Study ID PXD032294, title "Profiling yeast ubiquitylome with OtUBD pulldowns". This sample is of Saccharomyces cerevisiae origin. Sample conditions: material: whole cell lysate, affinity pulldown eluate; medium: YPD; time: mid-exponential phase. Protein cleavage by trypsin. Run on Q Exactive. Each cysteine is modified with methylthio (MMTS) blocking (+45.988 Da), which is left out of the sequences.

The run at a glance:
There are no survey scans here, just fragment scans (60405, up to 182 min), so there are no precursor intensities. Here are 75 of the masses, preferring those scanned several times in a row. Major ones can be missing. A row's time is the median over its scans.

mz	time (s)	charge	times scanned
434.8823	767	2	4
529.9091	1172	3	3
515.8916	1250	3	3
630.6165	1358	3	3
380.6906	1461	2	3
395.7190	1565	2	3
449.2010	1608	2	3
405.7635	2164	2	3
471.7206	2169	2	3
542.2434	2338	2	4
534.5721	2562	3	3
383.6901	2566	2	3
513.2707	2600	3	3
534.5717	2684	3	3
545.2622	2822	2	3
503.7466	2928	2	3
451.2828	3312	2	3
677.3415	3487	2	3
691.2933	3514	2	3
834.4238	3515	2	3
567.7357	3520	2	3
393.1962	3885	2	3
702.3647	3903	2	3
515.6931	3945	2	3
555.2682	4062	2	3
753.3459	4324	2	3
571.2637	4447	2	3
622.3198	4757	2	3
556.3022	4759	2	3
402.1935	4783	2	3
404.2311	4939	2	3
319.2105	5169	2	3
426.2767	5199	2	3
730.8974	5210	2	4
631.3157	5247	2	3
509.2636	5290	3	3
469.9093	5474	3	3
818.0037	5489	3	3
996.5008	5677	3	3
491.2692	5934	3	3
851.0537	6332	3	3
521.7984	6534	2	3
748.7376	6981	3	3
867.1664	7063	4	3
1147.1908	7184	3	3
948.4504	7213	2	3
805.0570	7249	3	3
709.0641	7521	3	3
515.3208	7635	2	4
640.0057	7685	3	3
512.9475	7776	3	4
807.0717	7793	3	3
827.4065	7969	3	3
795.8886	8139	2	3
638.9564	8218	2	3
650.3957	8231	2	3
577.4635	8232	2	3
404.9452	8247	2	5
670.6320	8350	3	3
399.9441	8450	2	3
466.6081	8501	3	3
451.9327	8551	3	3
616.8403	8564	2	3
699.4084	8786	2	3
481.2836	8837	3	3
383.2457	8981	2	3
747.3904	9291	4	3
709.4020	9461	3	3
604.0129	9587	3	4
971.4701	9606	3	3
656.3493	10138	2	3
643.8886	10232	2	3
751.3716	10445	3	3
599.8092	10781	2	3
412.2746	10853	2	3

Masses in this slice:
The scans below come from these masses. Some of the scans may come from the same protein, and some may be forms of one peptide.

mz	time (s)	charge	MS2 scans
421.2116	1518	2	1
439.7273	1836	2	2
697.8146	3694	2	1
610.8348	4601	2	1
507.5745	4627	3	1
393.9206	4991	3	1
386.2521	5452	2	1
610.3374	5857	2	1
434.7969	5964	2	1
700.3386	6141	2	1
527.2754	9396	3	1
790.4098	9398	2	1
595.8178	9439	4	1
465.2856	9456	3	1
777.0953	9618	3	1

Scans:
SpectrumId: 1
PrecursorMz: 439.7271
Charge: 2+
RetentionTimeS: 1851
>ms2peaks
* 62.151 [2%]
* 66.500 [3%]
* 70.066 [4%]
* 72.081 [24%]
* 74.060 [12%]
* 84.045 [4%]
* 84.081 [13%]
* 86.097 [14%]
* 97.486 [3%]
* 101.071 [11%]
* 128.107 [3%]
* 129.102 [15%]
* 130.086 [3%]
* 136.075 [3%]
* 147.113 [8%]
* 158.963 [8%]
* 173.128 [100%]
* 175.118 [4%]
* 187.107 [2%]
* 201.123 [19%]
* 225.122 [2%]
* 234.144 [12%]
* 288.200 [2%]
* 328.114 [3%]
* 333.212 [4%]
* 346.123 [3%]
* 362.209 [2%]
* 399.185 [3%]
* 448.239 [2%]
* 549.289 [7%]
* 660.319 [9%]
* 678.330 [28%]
Sequence: TVETDVSK
Chance of being right: 0.99
Peak assignments:
- imm V, 72.081
- a1, 74.060
- imm E-H2O, 84.045
- imm K-NH3, 84.081
- y1-H2O, 129.102
- y1-NH3, 130.086
- y1, 147.113
- a2, 173.128
- internal-VS, 187.107
- b2, 201.123
- y2, 234.144
- internal-ETD-H2O, 328.114
- y3, 333.212
- internal-ETD, 346.123
- y4, 448.239
- y5, 549.289
- y6-H2O, 660.319
- y6, 678.330

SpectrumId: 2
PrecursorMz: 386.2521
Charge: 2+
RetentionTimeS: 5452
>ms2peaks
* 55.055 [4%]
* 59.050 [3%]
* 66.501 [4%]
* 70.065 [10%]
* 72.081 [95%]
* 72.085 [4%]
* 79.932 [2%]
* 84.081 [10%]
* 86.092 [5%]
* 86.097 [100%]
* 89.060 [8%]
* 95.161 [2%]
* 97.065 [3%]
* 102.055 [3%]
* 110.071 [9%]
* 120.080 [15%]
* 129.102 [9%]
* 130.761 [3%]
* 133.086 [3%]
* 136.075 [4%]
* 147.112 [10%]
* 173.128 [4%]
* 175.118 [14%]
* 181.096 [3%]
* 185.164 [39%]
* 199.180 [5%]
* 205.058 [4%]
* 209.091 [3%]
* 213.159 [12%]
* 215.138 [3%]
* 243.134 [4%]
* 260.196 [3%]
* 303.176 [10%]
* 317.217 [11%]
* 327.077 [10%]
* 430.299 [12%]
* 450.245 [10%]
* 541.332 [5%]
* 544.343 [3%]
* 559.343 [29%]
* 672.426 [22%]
Sequence: VLELGLK
Chance of being right: 0.99
Peak assignments:
- imm V, 72.081
- imm K-NH3, 84.081
- imm L/I, 86.097
- imm E, 102.055
- y1-H2O, 129.102
- y1, 147.112
- a2, 185.164
- b2, 213.159
- internal-LE-CO, 215.138
- internal-LE, 243.134
- y2, 260.196
- y3, 317.217
- y4, 430.299
- y5-H2O, 541.332
- y5, 559.343
- y6, 672.426

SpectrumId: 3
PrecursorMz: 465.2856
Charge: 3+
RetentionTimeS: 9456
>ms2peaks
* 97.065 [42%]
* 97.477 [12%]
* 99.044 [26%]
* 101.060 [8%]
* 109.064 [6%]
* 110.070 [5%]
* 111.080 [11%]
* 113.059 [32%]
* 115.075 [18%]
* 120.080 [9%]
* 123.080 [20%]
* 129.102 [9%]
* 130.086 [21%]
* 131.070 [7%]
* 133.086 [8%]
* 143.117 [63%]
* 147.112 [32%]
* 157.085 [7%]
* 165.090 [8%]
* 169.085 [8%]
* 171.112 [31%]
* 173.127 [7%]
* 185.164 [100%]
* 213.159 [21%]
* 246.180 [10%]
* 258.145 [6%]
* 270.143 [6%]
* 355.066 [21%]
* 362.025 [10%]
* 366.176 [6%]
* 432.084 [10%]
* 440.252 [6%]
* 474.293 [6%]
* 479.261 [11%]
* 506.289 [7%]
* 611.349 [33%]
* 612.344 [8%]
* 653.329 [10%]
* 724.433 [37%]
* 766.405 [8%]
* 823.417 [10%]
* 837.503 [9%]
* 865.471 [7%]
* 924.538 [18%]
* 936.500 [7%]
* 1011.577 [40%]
Sequence: VLGLSSILHDIVK
Chance of being right: 0.99
Peak assignments:
- imm H, 110.070
- y1-H2O, 129.102
- y1-NH3, 130.086
- internal-LG-CO, 143.117
- y1, 147.112
- internal-LG, 171.112
- a2, 185.164
- b2, 213.159
- y2, 246.180
- internal-GLS, 258.145
- internal-LHD, 366.176
- y4, 474.293
- internal-ILHD, 479.261
- y9²⁺, 506.289
- y5, 611.349
- y6, 724.433
- y7, 837.503
- y8, 924.538
- y9, 1011.577

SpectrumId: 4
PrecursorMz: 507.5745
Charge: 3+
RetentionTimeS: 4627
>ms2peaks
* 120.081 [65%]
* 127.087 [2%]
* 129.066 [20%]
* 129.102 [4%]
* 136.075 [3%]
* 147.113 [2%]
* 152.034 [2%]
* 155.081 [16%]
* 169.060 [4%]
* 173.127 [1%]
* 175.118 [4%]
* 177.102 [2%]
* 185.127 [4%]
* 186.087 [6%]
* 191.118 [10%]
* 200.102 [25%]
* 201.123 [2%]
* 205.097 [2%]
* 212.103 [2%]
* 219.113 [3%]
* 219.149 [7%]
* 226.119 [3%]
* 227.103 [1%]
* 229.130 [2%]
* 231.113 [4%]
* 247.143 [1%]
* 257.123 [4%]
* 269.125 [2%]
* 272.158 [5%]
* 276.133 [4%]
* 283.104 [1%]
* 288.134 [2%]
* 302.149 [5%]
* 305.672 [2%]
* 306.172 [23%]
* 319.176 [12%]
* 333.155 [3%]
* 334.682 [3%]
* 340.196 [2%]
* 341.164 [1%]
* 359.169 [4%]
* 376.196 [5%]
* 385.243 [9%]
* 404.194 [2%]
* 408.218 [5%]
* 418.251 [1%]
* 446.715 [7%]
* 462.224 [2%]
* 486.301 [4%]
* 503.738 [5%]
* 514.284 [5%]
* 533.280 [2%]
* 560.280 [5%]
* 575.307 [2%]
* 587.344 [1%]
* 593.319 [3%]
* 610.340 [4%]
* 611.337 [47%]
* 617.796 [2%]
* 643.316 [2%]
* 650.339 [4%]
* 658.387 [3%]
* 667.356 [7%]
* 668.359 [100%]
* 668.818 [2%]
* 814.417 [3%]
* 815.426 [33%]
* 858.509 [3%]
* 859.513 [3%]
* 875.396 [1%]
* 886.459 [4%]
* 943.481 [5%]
Sequence: GQTDINPFDDSRR
Chance of being right: 0.99
Peak assignments:
- imm F, 120.081
- b2-NH3, 169.060
- y1, 175.118
- b2, 186.087
- b3-H2O, 269.125
- y3, 418.251
- y7²⁺, 446.715
- y8²⁺, 503.738
- y4, 533.280
- y9²⁺, 560.280
- y10²⁺, 617.796
- y7-NH3, 875.396

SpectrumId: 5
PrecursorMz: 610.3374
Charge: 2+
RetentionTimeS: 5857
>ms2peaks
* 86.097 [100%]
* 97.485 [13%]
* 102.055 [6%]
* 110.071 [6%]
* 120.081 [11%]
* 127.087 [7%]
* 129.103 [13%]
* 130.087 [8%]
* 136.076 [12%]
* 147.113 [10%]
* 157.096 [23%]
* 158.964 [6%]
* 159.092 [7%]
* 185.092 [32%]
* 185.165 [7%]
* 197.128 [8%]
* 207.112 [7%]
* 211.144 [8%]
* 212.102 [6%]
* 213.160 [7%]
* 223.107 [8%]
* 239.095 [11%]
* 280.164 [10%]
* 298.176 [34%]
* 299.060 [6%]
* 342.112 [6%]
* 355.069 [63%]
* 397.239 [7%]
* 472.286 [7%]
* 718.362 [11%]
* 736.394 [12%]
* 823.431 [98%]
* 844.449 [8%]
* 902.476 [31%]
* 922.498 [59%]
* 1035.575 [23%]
Sequence: SPLVSYTPSLR
Chance of being right: 0.99
Peak assignments:
- imm L/I, 86.097
- imm Y, 136.076
- a2, 157.096
- b2, 185.092
- internal-LV-CO, 185.165
- internal-PL, 211.144
- internal-LV, 213.160
- b3-H2O, 280.164
- b3, 298.176
- b4, 397.239
- y4, 472.286
- y6, 736.394
- y7, 823.431
- y8, 922.498
- y9, 1035.575

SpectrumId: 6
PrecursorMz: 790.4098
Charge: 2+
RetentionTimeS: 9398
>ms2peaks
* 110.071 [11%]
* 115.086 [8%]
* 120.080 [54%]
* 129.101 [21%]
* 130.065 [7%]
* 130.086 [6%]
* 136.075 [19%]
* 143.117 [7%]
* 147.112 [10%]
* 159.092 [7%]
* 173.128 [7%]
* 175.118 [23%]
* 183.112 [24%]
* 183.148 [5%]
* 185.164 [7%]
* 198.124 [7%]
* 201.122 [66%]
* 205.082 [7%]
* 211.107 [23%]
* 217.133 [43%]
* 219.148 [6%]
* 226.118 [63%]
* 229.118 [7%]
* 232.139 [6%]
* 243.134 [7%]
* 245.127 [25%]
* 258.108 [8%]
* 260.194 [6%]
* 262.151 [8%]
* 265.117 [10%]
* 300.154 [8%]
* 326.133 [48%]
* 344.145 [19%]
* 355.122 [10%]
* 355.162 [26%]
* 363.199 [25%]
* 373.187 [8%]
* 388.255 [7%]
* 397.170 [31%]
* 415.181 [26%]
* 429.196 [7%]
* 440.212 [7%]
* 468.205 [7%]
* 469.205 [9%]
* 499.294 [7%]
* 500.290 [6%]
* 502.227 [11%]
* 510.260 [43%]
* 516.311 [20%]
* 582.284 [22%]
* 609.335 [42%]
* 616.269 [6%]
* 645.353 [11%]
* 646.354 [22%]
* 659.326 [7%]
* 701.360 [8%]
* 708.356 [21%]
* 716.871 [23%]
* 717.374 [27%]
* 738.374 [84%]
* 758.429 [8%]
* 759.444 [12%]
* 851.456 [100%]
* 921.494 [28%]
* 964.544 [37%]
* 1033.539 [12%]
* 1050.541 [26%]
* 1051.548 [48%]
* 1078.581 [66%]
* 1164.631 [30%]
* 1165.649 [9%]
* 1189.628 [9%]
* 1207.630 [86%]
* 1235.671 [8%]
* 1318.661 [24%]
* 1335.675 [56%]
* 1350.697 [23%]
Sequence: FPQENLIEVFTSR
Chance of being right: 0.99
Peak assignments:
- imm F, 120.080
- y1, 175.118
- internal-PQ-CO, 198.124
- internal-EV-CO, 201.122
- internal-EV-H2O, 211.107
- a2, 217.133
- internal-PQ, 226.118
- internal-EV, 229.118
- internal-IE, 243.134
- b2, 245.127
- internal-QE, 258.108
- y2, 262.151
- internal-PQE, 355.162
- y3, 363.199
- b3, 373.187
- internal-PQEN, 469.205
- b4, 502.227
- y4, 510.260
- internal-PQENL, 582.284
- y5, 609.335
- b5, 616.269
- y12-NH3²⁺, 708.356
- y12²⁺, 716.871
- y12²⁺+i, 717.374
- y6, 738.374
- y7, 851.456
- y8, 964.544
- y9, 1078.581
- y10-H2O, 1189.628
- y10, 1207.630
- b11, 1318.661
- y11, 1335.675

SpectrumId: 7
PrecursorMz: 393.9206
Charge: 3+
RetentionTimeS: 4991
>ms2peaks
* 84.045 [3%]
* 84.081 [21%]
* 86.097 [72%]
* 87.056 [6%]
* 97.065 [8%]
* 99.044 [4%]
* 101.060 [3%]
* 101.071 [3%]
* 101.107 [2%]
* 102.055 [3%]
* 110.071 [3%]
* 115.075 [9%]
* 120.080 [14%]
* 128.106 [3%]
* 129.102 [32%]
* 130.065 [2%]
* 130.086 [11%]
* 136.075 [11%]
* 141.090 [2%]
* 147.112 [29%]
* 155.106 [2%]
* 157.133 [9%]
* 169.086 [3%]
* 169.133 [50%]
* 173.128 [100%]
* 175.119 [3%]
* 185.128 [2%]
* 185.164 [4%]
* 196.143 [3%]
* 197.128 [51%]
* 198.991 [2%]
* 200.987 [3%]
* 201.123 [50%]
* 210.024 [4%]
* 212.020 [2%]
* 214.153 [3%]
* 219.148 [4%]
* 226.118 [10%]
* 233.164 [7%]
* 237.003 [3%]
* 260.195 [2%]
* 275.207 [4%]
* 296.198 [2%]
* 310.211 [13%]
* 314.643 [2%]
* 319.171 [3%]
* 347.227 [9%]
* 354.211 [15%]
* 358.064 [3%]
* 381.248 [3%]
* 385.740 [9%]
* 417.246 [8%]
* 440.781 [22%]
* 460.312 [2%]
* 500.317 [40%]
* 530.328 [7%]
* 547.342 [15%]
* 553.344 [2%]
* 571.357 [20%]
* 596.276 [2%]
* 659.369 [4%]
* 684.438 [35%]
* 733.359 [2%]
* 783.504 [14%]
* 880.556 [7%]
Sequence: SLVPVLAPQKK
Chance of being right: 0.99
Peak assignments:
- imm Q-NH3, 84.045
- imm K-NH3, 84.081
- imm L/I, 86.097
- imm Q, 101.071
- imm K, 101.107
- y1-H2O, 129.102
- y1-NH3, 130.086
- y1, 147.112
- internal-LA-CO, 157.133
- internal-VP-CO, 169.133
- a2, 173.128
- internal-LA, 185.128
- internal-VP, 197.128
- b2, 201.123
- internal-PQ, 226.118
- y2, 275.207
- internal-LVP, 310.211
- internal-PQK, 354.211
- internal-PVLA, 381.248
- y8²⁺, 440.781
- y4, 500.317
- y5, 571.357
- y6, 684.438
- y7, 783.504
- y8, 880.556

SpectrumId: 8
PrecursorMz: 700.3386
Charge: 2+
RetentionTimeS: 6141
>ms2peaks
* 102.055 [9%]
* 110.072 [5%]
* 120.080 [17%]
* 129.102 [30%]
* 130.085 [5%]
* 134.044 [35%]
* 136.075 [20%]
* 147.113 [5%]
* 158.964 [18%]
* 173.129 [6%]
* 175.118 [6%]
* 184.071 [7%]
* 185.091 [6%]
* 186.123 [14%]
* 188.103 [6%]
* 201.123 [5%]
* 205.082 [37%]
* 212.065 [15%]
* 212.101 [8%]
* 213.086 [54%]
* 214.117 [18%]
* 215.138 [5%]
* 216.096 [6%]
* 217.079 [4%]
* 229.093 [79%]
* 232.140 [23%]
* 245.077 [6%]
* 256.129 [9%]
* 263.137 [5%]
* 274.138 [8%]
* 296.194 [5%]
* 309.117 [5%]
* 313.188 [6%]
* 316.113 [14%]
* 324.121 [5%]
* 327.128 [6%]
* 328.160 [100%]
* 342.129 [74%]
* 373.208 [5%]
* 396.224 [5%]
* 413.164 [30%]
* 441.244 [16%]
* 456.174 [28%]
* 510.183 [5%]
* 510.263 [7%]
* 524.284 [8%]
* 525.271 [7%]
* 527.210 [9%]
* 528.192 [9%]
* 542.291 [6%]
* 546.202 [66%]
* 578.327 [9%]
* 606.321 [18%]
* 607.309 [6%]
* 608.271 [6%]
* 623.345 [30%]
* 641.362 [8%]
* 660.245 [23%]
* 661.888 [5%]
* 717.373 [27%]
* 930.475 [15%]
Sequence: NNVLTVVNPDEAD
Chance of being right: 0.99
Peak assignments:
- imm E, 102.055
- y1, 134.044
- internal-TV-CO, 173.129
- internal-PD-CO, 185.091
- internal-NV-CO, 186.123
- internal-TV, 201.123
- y2, 205.082
- b2-NH3, 212.065
- internal-NP, 212.101
- internal-PD, 213.086
- internal-NV, 214.117
- internal-LT, 215.138
- internal-DE-CO, 217.079
- b2, 229.093
- internal-DE, 245.077
- internal-VVN, 313.188
- y3-H2O, 316.113
- internal-NPD, 327.128
- b3, 328.160
- internal-PDE, 342.129
- internal-PDEA, 413.164
- b4, 441.244
- internal-NPDE, 456.174
- b5-H2O, 524.284
- y5-H2O, 528.192
- b5, 542.291
- y5, 546.202
- b6-H2O, 623.345
- b6, 641.362
- y6, 660.245

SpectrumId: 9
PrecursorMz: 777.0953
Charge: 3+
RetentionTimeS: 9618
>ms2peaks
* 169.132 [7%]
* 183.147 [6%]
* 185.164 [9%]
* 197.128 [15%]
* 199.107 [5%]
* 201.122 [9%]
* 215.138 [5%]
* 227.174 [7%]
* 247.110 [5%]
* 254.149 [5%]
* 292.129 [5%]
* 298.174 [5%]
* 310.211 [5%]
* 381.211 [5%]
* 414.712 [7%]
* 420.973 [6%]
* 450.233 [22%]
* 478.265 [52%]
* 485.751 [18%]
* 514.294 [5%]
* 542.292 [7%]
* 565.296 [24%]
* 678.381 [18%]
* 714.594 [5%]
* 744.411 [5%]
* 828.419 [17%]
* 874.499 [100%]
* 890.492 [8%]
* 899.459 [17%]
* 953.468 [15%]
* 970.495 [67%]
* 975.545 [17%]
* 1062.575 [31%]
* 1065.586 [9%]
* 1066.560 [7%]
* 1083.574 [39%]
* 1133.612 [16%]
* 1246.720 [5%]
Sequence: TPYPALANAALLASTPVLSPSFK
Chance of being right: 0.98
Peak assignments:
- internal-PV-CO, 169.132
- internal-PV, 197.128
- b2, 199.107
- internal-LS, 201.122
- internal-LL, 227.174
- internal-TPV, 298.174
- internal-PVL, 310.211
- y3, 381.211
- y4, 478.265
- internal-PYPAL, 542.292
- y5, 565.296
- y6, 678.381
- b8, 828.419
- y8, 874.499
- b9, 899.459
- b10-NH3, 953.468
- b10, 970.495
- y9, 975.545
- y10, 1062.575
- b11-NH3, 1066.560
- b11, 1083.574
- y11, 1133.612

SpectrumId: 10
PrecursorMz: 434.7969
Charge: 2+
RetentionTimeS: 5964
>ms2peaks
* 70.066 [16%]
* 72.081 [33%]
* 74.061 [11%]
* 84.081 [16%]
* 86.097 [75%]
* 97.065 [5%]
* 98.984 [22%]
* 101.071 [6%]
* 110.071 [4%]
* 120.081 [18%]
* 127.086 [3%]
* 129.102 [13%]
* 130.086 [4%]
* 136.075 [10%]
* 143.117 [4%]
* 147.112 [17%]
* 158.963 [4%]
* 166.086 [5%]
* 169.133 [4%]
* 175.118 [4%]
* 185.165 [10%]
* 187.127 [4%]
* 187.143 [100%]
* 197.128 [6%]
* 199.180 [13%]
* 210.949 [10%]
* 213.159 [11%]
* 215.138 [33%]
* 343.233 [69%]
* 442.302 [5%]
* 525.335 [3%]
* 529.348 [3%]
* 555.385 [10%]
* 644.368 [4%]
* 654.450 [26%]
Sequence: TLVLVPVK
Chance of being right: 0.99
Peak assignments:
- imm P, 70.066
- imm V, 72.081
- a1, 74.061
- imm K-NH3, 84.081
- imm L/I, 86.097
- y1-H2O, 129.102
- y1-NH3, 130.086
- y1, 147.112
- internal-LV-CO, 185.165
- a2, 187.143
- b2-H2O, 197.128
- internal-LV, 213.159
- b2, 215.138
- y3, 343.233
- y4, 442.302
- y5, 555.385
- y6, 654.450

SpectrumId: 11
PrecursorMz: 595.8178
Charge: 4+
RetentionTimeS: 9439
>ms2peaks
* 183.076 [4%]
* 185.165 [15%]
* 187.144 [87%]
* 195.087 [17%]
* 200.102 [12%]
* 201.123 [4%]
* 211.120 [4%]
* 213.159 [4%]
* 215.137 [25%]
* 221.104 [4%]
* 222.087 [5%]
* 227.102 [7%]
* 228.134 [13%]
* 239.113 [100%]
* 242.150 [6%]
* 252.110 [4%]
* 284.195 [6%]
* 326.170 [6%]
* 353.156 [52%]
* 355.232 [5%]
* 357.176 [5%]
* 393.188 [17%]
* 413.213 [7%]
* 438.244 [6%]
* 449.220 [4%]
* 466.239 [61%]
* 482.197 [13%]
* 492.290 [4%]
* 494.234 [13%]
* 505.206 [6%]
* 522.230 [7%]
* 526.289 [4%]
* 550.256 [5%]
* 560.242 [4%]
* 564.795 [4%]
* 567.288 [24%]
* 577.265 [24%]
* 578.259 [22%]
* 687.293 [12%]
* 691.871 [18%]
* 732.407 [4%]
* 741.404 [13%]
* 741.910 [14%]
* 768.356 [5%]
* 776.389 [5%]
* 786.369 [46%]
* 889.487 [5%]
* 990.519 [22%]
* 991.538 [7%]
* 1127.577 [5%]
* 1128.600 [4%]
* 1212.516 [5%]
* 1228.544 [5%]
Sequence: AQSSSPEVIVAALHTLYSIHEK
Chance of being right: 0.99
Peak assignments:
- b2-NH3, 183.076
- b2, 200.102
- internal-VAA, 242.150
- internal-IVA, 284.195
- internal-PEV, 326.170
- internal-IVAA, 355.232
- y3, 413.213
- y4, 526.289
- b7, 687.293
- y12²⁺, 691.871
- y13-H2O²⁺, 732.407
- y13²⁺, 741.404
- y13²⁺+i, 741.910
- b8-H2O, 768.356
- y6, 776.389
- b8, 786.369
- y7, 889.487
- y8, 990.519
- y9, 1127.577

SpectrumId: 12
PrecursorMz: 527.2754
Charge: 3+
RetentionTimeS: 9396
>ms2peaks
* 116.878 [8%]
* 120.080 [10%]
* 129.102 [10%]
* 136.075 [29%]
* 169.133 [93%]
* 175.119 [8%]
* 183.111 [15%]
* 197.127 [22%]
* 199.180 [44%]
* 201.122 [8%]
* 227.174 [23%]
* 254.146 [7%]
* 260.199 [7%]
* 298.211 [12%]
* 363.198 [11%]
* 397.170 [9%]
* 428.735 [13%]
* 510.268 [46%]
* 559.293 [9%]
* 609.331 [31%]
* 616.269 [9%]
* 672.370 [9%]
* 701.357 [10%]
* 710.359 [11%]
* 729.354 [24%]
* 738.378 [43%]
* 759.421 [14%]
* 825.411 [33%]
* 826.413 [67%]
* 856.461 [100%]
The same neutral mass as scan 6, in a different charge state and at about the same time. Recurring here: scan 6's b5, y1, y3, y4, y5 and y6.
Sequence: FPQENLIEVFTSR
Chance of being right: 0.99
Peak assignments:
- imm F, 120.080
- y1, 175.119
- y3, 363.198
- y4, 510.268
- y5, 609.331
- b5, 616.269
- a6, 701.357
- b6, 729.354
- y6, 738.378
- b7-NH3, 825.411

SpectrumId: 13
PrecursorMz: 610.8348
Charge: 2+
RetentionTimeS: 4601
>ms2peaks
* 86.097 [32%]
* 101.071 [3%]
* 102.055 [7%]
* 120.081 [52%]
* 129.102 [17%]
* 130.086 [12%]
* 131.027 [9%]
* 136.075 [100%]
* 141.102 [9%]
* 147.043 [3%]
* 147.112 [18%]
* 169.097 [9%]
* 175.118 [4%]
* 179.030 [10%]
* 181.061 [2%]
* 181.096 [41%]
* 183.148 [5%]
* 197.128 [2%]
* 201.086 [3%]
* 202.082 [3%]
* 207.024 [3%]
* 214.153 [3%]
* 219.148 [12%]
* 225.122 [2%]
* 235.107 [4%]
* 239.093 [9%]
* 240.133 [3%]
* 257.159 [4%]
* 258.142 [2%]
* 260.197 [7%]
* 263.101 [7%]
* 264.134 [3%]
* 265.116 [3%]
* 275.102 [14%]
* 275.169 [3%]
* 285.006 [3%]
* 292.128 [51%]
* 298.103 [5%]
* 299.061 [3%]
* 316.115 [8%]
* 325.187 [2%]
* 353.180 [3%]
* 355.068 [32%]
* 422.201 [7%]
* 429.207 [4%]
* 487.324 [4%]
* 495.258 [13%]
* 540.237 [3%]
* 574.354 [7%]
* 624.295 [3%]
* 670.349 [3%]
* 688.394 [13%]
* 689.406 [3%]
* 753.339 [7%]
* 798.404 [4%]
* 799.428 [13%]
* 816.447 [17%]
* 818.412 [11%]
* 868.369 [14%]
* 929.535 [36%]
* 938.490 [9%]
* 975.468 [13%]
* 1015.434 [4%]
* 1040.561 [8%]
Sequence: YQIQNSNLIK
Chance of being right: 0.99
Peak assignments:
- imm L/I, 86.097
- imm Q, 101.071
- y1-H2O, 129.102
- y1-NH3, 130.086
- imm Y, 136.075
- y1, 147.112
- internal-NS, 202.082
- y2, 260.197
- a2, 264.134
- b2-NH3, 275.102
- b2, 292.128
- internal-NSNL, 429.207
- y4, 487.324
- y5, 574.354
- y6, 688.394
- y7-NH3, 799.428
- y7, 816.447
- y8, 929.535
- y9-NH3, 1040.561

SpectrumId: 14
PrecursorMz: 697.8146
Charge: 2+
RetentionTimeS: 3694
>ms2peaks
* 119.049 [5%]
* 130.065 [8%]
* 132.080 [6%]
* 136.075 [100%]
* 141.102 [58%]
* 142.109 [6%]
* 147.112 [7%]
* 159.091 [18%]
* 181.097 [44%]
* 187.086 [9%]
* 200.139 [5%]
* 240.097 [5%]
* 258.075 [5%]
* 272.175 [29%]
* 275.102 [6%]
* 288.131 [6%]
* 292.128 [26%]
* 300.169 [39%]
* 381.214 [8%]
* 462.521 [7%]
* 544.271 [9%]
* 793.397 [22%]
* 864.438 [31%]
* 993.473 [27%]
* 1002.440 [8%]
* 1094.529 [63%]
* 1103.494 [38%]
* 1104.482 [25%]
Sequence: YQTTNENYSFK
Chance of being right: 0.99
Peak assignments:
- imm Y, 136.075
- y1, 147.112
- b2-NH3, 275.102
- b2, 292.128
- y3, 381.214
- y4, 544.271
- y8, 1002.440
- y9, 1103.494

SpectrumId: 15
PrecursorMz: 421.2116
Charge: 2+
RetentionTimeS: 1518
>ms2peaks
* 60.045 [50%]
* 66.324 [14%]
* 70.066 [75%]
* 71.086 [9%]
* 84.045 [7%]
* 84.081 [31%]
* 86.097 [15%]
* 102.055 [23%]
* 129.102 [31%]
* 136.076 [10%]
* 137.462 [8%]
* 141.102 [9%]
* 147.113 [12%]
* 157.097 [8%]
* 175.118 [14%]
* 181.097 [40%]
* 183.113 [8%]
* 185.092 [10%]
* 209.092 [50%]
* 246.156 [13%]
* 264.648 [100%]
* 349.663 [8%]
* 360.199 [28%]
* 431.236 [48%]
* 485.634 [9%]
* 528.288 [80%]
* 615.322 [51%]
Sequence: EPSPANAR
Chance of being right: 0.99
Peak assignments:
- imm S, 60.045
- imm P, 70.066
- imm E-H2O, 84.045
- a1, 102.055
- internal-PS-CO, 157.097
- y1, 175.118
- internal-PS, 185.092
- b2-H2O, 209.092
- y2, 246.156
- y5²⁺, 264.648
- y3, 360.199
- y4, 431.236
- y5, 528.288
- y6, 615.322

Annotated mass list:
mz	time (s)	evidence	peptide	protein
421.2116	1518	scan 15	EPSPANAR	SOD2
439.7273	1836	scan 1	TVETDVSK	YGR122W
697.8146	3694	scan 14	YQTTNENYSFK	YGR122W
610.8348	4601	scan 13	YQIQNSNLIK	RNA14
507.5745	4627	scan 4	GQTDINPFDDSRR	SLG1
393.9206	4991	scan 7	SLVPVLAPQKK	AIM44
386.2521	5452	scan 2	VLELGLK	RNA14
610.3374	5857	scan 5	SPLVSYTPSLR	AIM44
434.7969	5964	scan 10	TLVLVPVK	APL1
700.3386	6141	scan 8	NNVLTVVNPDEAD	SLG1
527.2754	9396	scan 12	FPQENLIEVFTSR	RNA14
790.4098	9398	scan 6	FPQENLIEVFTSR	RNA14
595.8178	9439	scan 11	AQSSSPEVIVAALHTLYSIHEK	APL1
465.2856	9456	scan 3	VLGLSSILHDIVK	APL1
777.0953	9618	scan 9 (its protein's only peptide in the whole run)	TPYPALANAALLASTPVLSPSFK	AIM19 (rests on one peptide)

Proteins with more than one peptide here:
- Scans 1 and 14: 2 peptides of Uncharacterized protein YGR122W (YGR122W, P53272). These scans cover residues 343-361 of its 402 residues.
- Scans 2, 6, 12 and 13: 3 peptides of mRNA 3'-end-processing protein RNA14 (RNA14, P25298). These scans cover residues 471-477 and 550-572 of its 677 residues.
- Scans 3, 10 and 11: 3 peptides of AP-2 complex subunit beta (APL1, P27351). These scans cover residues 116-123 and 165-199 of its 700 residues.
- Scans 4 and 8: 2 peptides of Protein SLG1 (SLG1, P54867). These scans cover residues 339-351 and 366-378 of its 378 residues.
- Scans 5 and 7: 2 peptides of Altered inheritance of mitochondria protein 44 (AIM44, Q99299). These scans cover residues 368-378 and 407-417 of its 758 residues.